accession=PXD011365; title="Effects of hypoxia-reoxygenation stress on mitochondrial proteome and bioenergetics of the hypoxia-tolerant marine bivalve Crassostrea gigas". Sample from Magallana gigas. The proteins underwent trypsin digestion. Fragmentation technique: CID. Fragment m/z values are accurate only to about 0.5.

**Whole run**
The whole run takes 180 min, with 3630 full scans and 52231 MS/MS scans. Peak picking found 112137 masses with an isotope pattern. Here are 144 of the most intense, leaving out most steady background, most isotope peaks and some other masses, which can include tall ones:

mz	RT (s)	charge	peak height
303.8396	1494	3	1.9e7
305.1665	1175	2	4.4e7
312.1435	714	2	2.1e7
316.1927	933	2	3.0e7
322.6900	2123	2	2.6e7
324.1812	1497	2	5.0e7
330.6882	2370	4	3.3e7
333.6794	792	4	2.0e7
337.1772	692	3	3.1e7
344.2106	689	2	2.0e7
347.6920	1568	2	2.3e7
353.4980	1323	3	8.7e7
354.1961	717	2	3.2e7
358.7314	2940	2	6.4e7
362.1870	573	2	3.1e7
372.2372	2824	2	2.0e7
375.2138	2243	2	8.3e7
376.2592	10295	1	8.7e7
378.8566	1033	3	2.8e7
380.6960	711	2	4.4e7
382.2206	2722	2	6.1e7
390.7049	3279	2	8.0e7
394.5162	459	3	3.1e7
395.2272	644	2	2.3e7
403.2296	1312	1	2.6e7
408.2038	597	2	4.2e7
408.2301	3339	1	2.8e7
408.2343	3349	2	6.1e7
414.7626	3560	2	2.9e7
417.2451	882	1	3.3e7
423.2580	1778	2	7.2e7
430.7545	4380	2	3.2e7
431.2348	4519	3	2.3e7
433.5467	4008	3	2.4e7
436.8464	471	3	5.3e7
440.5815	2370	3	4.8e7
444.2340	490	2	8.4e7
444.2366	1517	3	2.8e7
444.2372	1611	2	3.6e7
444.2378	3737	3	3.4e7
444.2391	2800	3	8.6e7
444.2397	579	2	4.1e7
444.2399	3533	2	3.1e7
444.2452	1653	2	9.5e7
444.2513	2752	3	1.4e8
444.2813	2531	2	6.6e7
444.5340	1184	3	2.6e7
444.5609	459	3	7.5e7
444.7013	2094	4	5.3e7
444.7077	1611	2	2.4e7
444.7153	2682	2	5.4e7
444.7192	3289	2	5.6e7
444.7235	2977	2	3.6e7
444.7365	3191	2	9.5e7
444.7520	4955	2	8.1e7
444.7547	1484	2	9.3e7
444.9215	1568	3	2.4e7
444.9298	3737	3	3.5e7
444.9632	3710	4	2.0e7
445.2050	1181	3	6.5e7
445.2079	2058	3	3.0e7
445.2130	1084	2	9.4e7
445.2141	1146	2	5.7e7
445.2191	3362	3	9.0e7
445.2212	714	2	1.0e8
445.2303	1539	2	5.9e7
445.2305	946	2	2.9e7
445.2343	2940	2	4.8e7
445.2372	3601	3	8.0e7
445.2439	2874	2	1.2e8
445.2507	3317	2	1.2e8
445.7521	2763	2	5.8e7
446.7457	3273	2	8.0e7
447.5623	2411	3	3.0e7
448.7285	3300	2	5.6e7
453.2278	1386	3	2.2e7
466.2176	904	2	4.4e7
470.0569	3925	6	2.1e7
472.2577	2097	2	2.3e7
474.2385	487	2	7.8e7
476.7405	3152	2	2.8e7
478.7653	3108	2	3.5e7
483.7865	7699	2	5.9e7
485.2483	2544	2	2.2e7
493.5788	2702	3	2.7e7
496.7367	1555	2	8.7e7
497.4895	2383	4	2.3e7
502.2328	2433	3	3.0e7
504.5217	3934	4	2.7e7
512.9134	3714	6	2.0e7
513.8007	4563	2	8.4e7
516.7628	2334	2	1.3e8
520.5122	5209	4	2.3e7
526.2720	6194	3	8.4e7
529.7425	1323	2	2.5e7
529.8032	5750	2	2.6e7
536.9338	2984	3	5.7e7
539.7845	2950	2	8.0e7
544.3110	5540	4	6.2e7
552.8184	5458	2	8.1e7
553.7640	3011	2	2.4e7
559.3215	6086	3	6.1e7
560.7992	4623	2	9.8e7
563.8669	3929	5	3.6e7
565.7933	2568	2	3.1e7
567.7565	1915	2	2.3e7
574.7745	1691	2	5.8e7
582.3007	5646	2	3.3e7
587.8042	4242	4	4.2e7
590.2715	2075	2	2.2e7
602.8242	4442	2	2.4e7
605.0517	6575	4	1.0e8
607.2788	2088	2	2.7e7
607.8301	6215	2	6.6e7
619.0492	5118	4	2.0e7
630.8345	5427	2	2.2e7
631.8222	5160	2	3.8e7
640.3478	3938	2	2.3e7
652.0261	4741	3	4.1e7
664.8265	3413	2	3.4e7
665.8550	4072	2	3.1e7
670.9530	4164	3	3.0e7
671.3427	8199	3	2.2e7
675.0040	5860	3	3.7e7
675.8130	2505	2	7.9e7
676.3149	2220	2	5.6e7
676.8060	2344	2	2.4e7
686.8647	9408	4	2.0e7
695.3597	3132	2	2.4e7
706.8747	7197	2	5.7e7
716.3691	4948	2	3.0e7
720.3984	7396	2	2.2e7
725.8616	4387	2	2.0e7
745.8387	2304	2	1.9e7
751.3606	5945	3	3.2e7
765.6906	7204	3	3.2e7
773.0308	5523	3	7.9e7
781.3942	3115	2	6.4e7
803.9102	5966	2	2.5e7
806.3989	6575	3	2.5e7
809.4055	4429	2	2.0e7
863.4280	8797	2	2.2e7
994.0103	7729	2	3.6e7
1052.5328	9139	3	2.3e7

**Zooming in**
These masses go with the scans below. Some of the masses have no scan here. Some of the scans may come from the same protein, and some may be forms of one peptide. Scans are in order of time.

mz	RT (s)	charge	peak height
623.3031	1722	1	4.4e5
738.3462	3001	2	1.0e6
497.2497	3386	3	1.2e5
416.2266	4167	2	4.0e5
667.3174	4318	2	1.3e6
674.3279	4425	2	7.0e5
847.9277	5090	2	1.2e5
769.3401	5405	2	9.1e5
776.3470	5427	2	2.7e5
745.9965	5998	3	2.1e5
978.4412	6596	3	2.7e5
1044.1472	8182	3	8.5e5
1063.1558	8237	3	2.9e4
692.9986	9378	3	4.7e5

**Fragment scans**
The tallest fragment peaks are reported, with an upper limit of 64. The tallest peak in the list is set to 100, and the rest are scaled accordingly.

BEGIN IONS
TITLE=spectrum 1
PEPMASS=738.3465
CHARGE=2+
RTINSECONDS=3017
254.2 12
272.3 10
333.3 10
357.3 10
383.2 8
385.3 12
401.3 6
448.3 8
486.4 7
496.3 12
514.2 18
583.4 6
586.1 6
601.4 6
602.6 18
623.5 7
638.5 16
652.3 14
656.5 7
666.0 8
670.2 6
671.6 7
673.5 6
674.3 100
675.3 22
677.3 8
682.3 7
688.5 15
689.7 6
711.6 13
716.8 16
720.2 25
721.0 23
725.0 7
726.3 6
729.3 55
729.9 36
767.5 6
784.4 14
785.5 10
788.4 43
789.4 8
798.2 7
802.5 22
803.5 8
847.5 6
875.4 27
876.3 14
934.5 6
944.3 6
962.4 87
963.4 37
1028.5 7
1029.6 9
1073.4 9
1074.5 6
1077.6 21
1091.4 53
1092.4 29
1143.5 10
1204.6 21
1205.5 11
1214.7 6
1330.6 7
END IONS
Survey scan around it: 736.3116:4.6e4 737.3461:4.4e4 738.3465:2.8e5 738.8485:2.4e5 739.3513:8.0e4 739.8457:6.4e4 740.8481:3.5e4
Fragment assignments: 254.2 b(3)-H2O, 272.3 b(3), 333.3 y(3), 357.3 a(4), 385.3 b(4), 448.3 y(4), 486.4 a(5), 496.3 b(5)-H2O, 514.2 b(5), 583.4 b(6)-H2O, 601.4 b(6), 638.5 y(12) 2+, 670.2 b(7)-H2O, 674.3 y(6), 675.3 y(6) M+1, 688.5 b(7), 729.3 p-H2O 2+, 784.4 b(8)-H2O, 788.4 y(7), 789.4 y(7) M+1, 802.5 b(8), 803.5 b(8) M+1, 875.4 y(8), 876.3 y(8) M+1, 944.3 y(9)-H2O, 962.4 y(9), 963.4 y(9) M+1, 1028.5 b(10), 1073.4 y(10)-H2O, 1091.4 y(10), 1092.4 y(10) M+1, 1143.5 b(11), 1204.6 y(11), 1205.5 y(11) M+1, 1214.7 b(12)
Likeliest peptide: LSALESSNPEDADK, probability 99%
Protein: Coronin (A0A8W8KCS6, Magallana gigas)

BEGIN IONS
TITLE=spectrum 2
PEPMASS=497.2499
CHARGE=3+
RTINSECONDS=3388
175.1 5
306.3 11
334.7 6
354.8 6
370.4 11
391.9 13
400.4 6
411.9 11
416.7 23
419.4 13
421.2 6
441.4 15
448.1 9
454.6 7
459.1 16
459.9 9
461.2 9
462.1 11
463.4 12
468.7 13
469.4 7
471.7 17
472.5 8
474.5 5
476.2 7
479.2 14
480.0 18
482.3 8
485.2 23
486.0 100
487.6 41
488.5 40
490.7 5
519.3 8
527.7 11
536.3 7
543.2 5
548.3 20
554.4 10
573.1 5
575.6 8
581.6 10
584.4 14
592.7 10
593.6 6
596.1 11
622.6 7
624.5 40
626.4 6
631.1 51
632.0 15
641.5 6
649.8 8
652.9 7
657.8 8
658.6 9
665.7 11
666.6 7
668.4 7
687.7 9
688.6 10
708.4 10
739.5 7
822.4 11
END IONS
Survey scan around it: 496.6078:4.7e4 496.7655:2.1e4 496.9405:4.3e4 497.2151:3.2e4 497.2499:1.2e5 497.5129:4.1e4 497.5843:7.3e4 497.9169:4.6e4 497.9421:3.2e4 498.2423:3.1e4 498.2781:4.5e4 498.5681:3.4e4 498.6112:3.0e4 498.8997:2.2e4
Fragment assignments: 175.1 y(1), 306.3 y(2), 334.7 b(6) 2+, 354.8 y(5) 2+, 391.9 b(7) 2+, 411.9 y(6) 2+, 419.4 y(3), 441.4 b(4), 468.7 y(7) 2+, 471.7 b(8) 2+, 548.3 y(4), 554.4 b(5), 658.6 b(11) 2+ or y(11)-H2O 2+, 668.4 b(6), 708.4 y(5), 822.4 y(6)
Likeliest peptide: RGLNINNC[Carbamidomethyl]EIMR, probability 99%
Protein: Coronin (A0A8W8KCS6, Magallana gigas)

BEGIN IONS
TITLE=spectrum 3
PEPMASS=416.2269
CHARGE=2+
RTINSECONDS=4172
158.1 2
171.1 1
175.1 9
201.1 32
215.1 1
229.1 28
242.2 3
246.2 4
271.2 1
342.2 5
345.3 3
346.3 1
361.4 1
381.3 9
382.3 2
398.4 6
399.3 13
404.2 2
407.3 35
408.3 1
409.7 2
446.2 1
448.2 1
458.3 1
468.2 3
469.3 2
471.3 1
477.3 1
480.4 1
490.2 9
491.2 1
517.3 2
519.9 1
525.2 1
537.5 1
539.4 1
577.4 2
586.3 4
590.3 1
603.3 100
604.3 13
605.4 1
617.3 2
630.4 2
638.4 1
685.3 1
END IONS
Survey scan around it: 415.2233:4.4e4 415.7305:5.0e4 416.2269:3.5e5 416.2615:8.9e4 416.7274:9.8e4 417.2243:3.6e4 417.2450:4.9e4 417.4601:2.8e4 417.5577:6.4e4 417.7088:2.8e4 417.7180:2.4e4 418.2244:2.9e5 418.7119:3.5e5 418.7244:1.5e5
Fragment assignments: 201.1 a(2), 229.1 b(2), 246.2 y(2), 342.2 b(3), 407.3 p-H2O 2+, 490.2 y(4), 491.2 y(4) M+1, 603.3 y(5), 604.3 y(5) M+1
Likeliest peptide: DILEDVK, probability 80%
Protein: Coronin (A0A8W8KCS6, Magallana gigas), if the peptide is right

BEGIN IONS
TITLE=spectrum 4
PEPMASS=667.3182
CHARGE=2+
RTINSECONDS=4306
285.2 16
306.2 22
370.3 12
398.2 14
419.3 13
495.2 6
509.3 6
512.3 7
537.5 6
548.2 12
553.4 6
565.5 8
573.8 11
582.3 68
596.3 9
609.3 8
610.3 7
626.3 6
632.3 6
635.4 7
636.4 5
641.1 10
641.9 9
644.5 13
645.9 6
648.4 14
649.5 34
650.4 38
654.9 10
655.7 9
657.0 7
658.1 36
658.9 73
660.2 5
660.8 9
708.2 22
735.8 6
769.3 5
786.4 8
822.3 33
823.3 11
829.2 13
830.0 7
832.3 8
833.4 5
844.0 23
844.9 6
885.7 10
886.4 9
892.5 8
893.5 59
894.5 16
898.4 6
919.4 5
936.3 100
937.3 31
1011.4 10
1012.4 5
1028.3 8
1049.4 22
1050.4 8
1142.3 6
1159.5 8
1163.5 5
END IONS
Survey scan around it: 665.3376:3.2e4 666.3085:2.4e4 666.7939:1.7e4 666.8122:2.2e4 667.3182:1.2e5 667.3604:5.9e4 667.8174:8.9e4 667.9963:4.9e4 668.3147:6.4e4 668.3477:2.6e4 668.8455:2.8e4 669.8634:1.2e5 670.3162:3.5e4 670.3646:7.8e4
Against scan 2, the neutral mass is about 156.11 Da lighter. The peaks in common include that scan's y(2), y(3), y(4), y(5) and y(6). Shifted by that mass: scan 2's b(4) to 285.2 (b(3) here), b(5) to 398.2 (b(4) here), b(6) to 512.3 (b(5) here).
Fragment assignments: 285.2 b(3), 306.2 y(2), 370.3 a(4), 398.2 b(4), 419.3 y(3), 495.2 b(5)-NH3, 512.3 b(5), 548.2 y(4), 582.3 y(9) 2+, 609.3 b(6)-NH3, 626.3 b(6), 658.1 p-H2O 2+, 708.2 y(5), 769.3 b(7)-NH3, 786.4 b(7), 822.3 y(6), 823.3 y(6) M+1, 898.4 b(8)-NH3, 919.4 y(7)-NH3, 936.3 y(7), 937.3 y(7) M+1, 1011.4 b(9)-NH3, 1012.4 b(9)-NH3 M+1, 1028.3 b(9), 1049.4 y(8), 1050.4 y(8) M+1, 1159.5 b(10), 1163.5 y(9)
Likeliest peptide: GLNINNC[Carbamidomethyl]EIMR, probability 99%
Protein: Coronin (A0A8W8KCS6, Magallana gigas)

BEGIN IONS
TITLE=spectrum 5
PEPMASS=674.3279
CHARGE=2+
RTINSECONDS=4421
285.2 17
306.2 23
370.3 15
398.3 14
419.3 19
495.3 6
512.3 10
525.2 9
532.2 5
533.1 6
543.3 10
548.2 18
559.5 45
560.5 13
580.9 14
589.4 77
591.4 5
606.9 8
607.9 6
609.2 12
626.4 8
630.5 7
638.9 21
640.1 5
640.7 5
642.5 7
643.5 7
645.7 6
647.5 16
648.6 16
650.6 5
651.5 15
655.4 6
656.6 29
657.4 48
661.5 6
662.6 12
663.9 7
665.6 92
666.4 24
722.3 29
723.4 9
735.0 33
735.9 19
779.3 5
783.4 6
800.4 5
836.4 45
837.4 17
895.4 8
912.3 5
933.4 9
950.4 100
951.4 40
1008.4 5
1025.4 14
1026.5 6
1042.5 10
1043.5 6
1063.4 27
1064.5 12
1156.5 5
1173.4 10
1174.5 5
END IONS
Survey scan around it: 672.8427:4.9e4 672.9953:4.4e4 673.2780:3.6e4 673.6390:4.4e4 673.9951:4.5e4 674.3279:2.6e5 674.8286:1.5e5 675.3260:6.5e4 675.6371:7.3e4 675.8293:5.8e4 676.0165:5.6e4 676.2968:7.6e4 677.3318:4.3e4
Relative to scan 4, the neutral mass is about 14.02 Da heavier. Shared peaks include scan 4's b(3), b(4), b(5), b(6), y(2), y(3) and y(4). Shifted by that mass: that scan's b(7) to 800.4, b(9) to 1042.5, b(10) to 1173.4, y(5) to 722.3, y(6) to 836.4.
Fragment assignments: 285.2 b(3), 306.2 y(2), 370.3 a(4), 398.3 b(4), 419.3 y(3), 495.3 b(5)-NH3, 512.3 b(5), 532.2 y(8) 2+, 548.2 y(4), 589.4 y(9) 2+, 626.4 b(6), 645.7 y(10) 2+, 665.6 p-H2O 2+, 722.3 y(5), 723.4 y(5) M+1, 783.4 b(7)-NH3, 800.4 b(7), 836.4 y(6), 837.4 y(6) M+1, 912.3 b(8)-NH3, 933.4 y(7)-NH3, 950.4 y(7), 951.4 y(7) M+1, 1025.4 b(9)-NH3, 1026.5 b(9)-NH3 M+1, 1042.5 b(9), 1043.5 b(9) M+1, 1063.4 y(8), 1064.5 y(8) M+1, 1156.5 b(10)-NH3, 1173.4 b(10), 1174.5 b(10) M+1
Likeliest peptide: GLNINNC[Propionamide]EIMR, probability 90%
Protein: Coronin (A0A8W8KCS6, Magallana gigas)

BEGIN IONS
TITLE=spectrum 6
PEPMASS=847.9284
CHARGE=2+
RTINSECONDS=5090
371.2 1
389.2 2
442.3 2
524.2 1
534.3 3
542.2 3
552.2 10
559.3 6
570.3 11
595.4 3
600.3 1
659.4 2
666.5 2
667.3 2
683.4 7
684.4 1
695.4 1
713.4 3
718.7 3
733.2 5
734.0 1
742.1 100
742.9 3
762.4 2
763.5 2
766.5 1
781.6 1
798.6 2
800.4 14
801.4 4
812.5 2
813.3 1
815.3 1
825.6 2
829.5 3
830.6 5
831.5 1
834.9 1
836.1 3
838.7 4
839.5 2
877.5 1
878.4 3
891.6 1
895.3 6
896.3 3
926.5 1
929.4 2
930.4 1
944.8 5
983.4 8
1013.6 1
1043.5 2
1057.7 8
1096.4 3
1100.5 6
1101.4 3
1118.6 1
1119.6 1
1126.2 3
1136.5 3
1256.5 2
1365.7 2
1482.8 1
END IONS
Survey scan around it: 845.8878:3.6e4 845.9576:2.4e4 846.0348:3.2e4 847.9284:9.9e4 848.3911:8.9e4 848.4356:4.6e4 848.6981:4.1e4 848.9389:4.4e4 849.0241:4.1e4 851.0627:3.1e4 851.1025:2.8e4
Fragment assignments: 559.3 y(4), 595.4 b(6), 742.1 y(14) 2+, 798.6 y(15) 2+, 800.4 y(7), 801.4 y(7) M+1, 878.4 b(9)-NH3, 895.3 b(9), 896.3 b(9) M+1, 929.4 y(8), 930.4 y(8) M+1, 1100.5 y(10), 1101.4 y(10) M+1, 1136.5 b(12)
Likeliest peptide: VLPEGVGNEPGSPWTR, probability 99%
Protein: Amine oxidase (A0A8W8M932, Magallana gigas)

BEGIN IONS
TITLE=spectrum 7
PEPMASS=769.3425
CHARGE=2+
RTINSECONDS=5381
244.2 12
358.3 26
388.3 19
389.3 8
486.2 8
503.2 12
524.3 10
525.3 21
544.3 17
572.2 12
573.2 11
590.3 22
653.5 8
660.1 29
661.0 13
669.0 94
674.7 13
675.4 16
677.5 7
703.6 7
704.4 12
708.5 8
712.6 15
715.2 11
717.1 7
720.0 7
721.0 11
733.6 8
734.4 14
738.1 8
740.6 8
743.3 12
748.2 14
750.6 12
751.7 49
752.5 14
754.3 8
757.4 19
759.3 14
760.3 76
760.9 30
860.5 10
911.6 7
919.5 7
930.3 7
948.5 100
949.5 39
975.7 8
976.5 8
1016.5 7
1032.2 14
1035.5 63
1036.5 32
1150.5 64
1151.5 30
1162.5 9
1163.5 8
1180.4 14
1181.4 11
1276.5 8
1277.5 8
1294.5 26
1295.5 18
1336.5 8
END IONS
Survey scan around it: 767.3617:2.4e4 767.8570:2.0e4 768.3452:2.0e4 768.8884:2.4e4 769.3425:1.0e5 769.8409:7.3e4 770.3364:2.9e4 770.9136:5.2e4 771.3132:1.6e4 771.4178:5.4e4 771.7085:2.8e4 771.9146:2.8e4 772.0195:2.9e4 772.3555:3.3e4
Fragment assignments: 244.2 y(2), 358.3 y(3), 388.3 b(3), 486.2 b(4)-NH3, 503.2 b(4), 544.3 y(5), 572.2 b(5)-H2O, 590.3 b(5), 669.0 y(11) 2+, 703.6 y(12)-H2O 2+, 704.4 y(6), 712.6 y(12) 2+, 760.3 p-H2O 2+, 930.3 y(8)-H2O, 948.5 y(8), 949.5 y(8) M+1, 976.5 b(8)-H2O, 1035.5 y(9), 1036.5 y(9) M+1, 1150.5 y(10), 1151.5 y(10) M+1, 1162.5 b(10)-H2O, 1180.4 b(10), 1181.4 b(10) M+1, 1276.5 b(11)-H2O, 1294.5 b(11), 1295.5 b(11) M+1, 1336.5 y(11)
Likeliest peptide: NSWDSPFC[Carbamidomethyl]SVNPK, probability 99%
Protein: Coronin (A0A8W8KCS6, Magallana gigas)

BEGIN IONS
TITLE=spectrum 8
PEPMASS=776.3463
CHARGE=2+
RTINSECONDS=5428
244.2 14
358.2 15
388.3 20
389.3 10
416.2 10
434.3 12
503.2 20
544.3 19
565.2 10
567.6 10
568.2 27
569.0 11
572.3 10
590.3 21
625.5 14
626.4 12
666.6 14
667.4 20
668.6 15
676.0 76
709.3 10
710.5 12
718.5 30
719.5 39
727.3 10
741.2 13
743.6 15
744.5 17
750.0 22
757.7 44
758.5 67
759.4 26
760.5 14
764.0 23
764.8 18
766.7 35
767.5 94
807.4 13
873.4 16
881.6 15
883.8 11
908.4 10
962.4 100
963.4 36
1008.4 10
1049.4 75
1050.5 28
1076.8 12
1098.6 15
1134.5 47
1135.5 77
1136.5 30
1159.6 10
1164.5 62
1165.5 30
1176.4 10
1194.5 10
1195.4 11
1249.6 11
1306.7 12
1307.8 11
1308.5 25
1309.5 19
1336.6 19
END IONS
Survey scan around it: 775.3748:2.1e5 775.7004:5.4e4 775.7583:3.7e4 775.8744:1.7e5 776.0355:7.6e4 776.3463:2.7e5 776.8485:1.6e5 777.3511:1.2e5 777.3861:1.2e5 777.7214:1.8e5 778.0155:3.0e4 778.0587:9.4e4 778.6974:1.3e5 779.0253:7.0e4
Against scan 7, the neutral mass is about 14.01 Da heavier. The peaks in common include that scan's b(3), b(4), b(5), y(2), y(3) and y(5). Moved by the same mass: that scan's b(10) to 1194.5, b(11) to 1308.5, y(6) to 718.5, y(8) to 962.4, y(9) to 1049.4.
Fragment assignments: 244.2 y(2), 358.2 y(3), 388.3 b(3), 503.2 b(4), 544.3 y(5), 590.3 b(5), 676.0 y(11) 2+, 718.5 y(6), 719.5 y(12) 2+, 767.5 p-H2O 2+, 962.4 y(8), 963.4 y(8) M+1, 1008.4 b(8), 1049.4 y(9), 1050.5 y(9) M+1, 1164.5 y(10), 1165.5 y(10) M+1, 1176.4 b(10)-H2O, 1194.5 b(10), 1308.5 b(11), 1309.5 b(11) M+1
Likeliest peptide: NSWDSPFC[Propionamide]SVNPK, probability 75%
Protein: Coronin (A0A8W8KCS6, Magallana gigas), if the peptide is right

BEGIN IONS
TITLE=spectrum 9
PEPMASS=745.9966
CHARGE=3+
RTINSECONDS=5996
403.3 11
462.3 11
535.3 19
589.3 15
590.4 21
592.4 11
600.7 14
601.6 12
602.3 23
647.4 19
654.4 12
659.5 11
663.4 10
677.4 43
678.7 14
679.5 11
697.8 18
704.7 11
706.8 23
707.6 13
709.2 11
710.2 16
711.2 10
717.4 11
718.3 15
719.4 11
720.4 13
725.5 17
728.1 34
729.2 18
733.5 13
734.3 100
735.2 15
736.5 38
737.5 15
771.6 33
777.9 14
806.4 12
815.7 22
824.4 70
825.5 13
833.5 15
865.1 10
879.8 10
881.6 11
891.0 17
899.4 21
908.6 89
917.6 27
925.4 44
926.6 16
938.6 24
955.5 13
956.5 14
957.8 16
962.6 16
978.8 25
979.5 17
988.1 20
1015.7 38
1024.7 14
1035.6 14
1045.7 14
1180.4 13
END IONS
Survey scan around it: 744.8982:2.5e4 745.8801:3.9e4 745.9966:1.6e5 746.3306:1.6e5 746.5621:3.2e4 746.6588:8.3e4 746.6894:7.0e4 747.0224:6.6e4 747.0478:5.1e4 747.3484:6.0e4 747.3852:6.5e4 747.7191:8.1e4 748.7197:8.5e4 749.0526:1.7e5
Fragment assignments: 403.3 b(4), 462.3 y(4), 589.3 b(6), 590.4 y(5), 677.4 y(6), 706.8 b(13) 2+, 718.3 b(7), 771.6 b(14)-H2O 2+, 806.4 y(7)-H2O, 824.4 y(7) or y(14) 2+, 833.5 b(8), 917.6 y(16) 2+, 925.4 y(8), 926.6 y(8) M+1, 938.6 b(17) 2+, 988.1 b(18) 2+, 1015.7 y(18)-H2O 2+, 1024.7 y(18) 2+, 1045.7 b(19) 2+
Likeliest peptide: STDVGEEDYDSLTFSQTVDK, probability 99%
Protein: glutamate dehydrogenase [NAD(P)(+)] (CGI_10017227, K1QRQ2, Magallana gigas)

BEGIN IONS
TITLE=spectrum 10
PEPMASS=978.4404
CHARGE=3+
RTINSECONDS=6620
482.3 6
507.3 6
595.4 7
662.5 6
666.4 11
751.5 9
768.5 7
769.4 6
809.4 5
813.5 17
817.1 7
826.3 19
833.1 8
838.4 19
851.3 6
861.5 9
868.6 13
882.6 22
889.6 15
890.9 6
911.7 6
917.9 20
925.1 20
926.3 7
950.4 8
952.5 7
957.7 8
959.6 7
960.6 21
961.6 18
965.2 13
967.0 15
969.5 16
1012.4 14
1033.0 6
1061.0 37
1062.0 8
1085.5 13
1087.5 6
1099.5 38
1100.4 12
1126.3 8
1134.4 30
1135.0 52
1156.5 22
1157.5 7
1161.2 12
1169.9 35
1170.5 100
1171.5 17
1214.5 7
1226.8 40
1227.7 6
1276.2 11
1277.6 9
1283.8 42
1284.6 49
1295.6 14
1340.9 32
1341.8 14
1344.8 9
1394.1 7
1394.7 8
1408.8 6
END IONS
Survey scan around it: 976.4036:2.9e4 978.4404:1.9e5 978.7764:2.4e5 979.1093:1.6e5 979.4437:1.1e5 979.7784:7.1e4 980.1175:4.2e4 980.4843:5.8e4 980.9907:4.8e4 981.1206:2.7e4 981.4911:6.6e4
Fragment assignments: 482.3 b(5), 507.3 y(4), 595.4 b(6), 666.4 b(7), 751.5 y(6), 813.5 b(8), 817.1 b(15)-H2O 2+, 826.3 b(15) 2+, 838.4 y(7), 882.6 b(16) 2+, 917.9 b(17) 2+, 952.5 b(18)-H2O 2+, 1012.4 y(8), 1061.0 y(18) 2+, 1099.5 y(9), 1100.4 y(9) M+1, 1134.4 y(19) 2+, 1156.5 b(21) 2+, 1161.2 y(20)-H2O 2+, 1169.9 y(20) 2+, 1170.5 y(10), 1171.5 y(10) M+1, 1226.8 y(21) 2+, 1283.8 y(11) or y(22) 2+, 1340.9 y(23) 2+, 1344.8 b(24) 2+, 1394.1 b(25) 2+
Likeliest peptide: GPVLDIAFC[Carbamidomethyl]PHNDDVIASC[Propionamide]SEDC[Carbamidomethyl]TVK, probability 90%
Protein: Coronin (A0A8W8KCS6, Magallana gigas)

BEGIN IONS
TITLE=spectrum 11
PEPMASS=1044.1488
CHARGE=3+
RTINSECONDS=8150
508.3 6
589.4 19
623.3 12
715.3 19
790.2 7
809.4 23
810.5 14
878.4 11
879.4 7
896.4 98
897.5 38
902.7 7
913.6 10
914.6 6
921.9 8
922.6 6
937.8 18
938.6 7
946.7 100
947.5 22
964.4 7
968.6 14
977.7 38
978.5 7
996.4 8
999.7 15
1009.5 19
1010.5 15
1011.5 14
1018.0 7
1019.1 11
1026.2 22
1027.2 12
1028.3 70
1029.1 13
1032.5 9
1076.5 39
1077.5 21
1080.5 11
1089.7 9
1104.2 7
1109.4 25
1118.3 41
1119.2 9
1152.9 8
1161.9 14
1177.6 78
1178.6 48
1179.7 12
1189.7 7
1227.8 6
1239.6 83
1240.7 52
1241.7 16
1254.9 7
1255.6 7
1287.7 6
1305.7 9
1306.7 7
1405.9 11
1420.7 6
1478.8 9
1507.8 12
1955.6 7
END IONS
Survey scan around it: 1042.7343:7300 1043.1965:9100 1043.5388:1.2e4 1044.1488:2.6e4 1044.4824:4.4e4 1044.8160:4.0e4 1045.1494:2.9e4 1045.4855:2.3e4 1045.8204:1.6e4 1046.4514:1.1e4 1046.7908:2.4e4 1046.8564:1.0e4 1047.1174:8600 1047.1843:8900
Fragment assignments: 508.3 y(3), 589.4 y(10) 2+, 623.3 y(4), 715.3 b(6)-H2O, 790.2 y(14) 2+, 809.4 y(6), 810.5 y(6) M+1, 878.4 y(7)-H2O, 896.4 y(7), 897.5 y(7) M+1, 913.6 b(16) 2+, 946.7 y(17) 2+, 968.6 b(17)-H2O 2+, 977.7 b(17) 2+, 1009.5 y(8), 1010.5 y(8) M+1, 1019.1 y(18)-H2O 2+, 1026.2 b(18) 2+, 1028.3 y(18) 2+, 1076.5 b(9), 1077.5 b(9) M+1, 1080.5 y(9), 1118.3 b(20) 2+, 1161.9 b(21) 2+, 1177.6 y(10), 1178.6 y(10) M+1, 1239.6 b(10), 1240.7 b(10) M+1, 1287.7 y(11)-H2O, 1305.7 y(11), 1306.7 y(11) M+1, 1420.7 y(12), 1478.8 b(26) 2+, 1507.8 y(13)
Likeliest peptide: KSELFQDDIYPDTASDQPAISGEDWFR, probability 99%
Protein: Coronin (A0A8W8KCS6, Magallana gigas)

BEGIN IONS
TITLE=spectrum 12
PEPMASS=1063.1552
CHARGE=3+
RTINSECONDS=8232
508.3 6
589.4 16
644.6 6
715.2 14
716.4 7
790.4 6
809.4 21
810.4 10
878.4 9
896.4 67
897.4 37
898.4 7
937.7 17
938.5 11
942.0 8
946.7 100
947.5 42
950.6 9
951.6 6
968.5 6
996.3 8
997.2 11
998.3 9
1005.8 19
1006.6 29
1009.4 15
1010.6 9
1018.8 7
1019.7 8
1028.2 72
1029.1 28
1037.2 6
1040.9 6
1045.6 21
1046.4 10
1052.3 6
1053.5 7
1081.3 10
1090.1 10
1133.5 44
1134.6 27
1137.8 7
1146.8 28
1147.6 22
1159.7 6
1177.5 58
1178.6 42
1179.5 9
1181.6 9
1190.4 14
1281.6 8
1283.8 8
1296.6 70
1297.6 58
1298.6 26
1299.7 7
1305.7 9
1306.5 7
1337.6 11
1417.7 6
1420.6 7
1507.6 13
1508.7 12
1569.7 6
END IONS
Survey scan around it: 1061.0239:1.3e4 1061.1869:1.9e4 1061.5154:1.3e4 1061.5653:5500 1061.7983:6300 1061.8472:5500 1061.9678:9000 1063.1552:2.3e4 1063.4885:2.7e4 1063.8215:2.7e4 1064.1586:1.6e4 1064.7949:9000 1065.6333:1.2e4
Fragment assignments: 508.3 y(3), 589.4 y(10) 2+, 790.4 b(6), 809.4 y(6), 810.4 y(6) M+1, 878.4 y(7)-H2O, 896.4 y(7), 897.4 y(7) M+1, 942.0 b(16) 2+, 946.7 y(17) 2+, 1005.8 b(17) 2+, 1009.4 y(8), 1010.6 y(8) M+1, 1028.2 y(18) 2+, 1045.6 b(18)-H2O 2+, 1090.1 b(19) 2+, 1133.5 b(9), 1134.6 b(9) M+1, 1146.8 b(20) 2+, 1177.5 y(10), 1178.6 y(10) M+1, 1190.4 b(21) 2+ or y(21)-H2O 2+, 1296.6 b(10), 1297.6 b(10) M+1, 1305.7 y(11), 1306.5 y(11) M+1, 1420.6 y(12), 1507.6 y(13)
Likeliest peptide: [Carbamidomethyl]-KSELFQDDIYPDTASDQPAISGEDWFR, probability 40%; or K[Carbamidomethyl]SELFQDDIYPDTASDQPAISGEDWFR, probability 5%; or KSE[Carbamidomethyl]LFQDDIYPDTASDQPAISGEDWFR, probability 5%
Protein: Coronin (A0A8W8KCS6, Magallana gigas), if the peptide is right

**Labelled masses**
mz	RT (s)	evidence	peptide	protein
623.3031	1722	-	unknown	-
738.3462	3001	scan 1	LSALESSNPEDADK	Coronin (A0A8W8KCS6)
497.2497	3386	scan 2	RGLNINNC[Carbamidomethyl]EIMR	Coronin (A0A8W8KCS6)
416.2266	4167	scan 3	DILEDVK (uncertain)	Coronin (A0A8W8KCS6), if the peptide is right
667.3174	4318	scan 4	GLNINNC[Carbamidomethyl]EIMR	Coronin (A0A8W8KCS6)
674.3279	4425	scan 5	GLNINNC[Propionamide]EIMR	Coronin (A0A8W8KCS6)
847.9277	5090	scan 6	VLPEGVGNEPGSPWTR	Amine oxidase (A0A8W8M932)
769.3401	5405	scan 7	NSWDSPFC[Carbamidomethyl]SVNPK	Coronin (A0A8W8KCS6)
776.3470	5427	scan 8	NSWDSPFC[Propionamide]SVNPK (uncertain)	Coronin (A0A8W8KCS6), if the peptide is right
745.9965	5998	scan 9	STDVGEEDYDSLTFSQTVDK	glutamate dehydrogenase [NAD(P)(+)] (K1QRQ2)
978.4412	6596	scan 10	GPVLDIAFC[Carbamidomethyl]PHNDDVIASC[Propionamide]SEDC[Carbamidomethyl]TVK	Coronin (A0A8W8KCS6)
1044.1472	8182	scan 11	KSELFQDDIYPDTASDQPAISGEDWFR	Coronin (A0A8W8KCS6)
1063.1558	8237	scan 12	[Carbamidomethyl]-KSELFQDDIYPDTASDQPAISGEDWFR (only a guess)	Coronin (A0A8W8KCS6), if the peptide is right
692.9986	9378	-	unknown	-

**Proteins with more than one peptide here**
- Scans 1, 2, 4, 5, 7, 10 and 11: 6 peptides of Coronin (A0A8W8KCS6, Magallana gigas). These scans cover residues 35-47, 84-109, 324-335, 355-381 and 492-505 of its 505 residues. Scans 3, 8 and 12 may belong here too.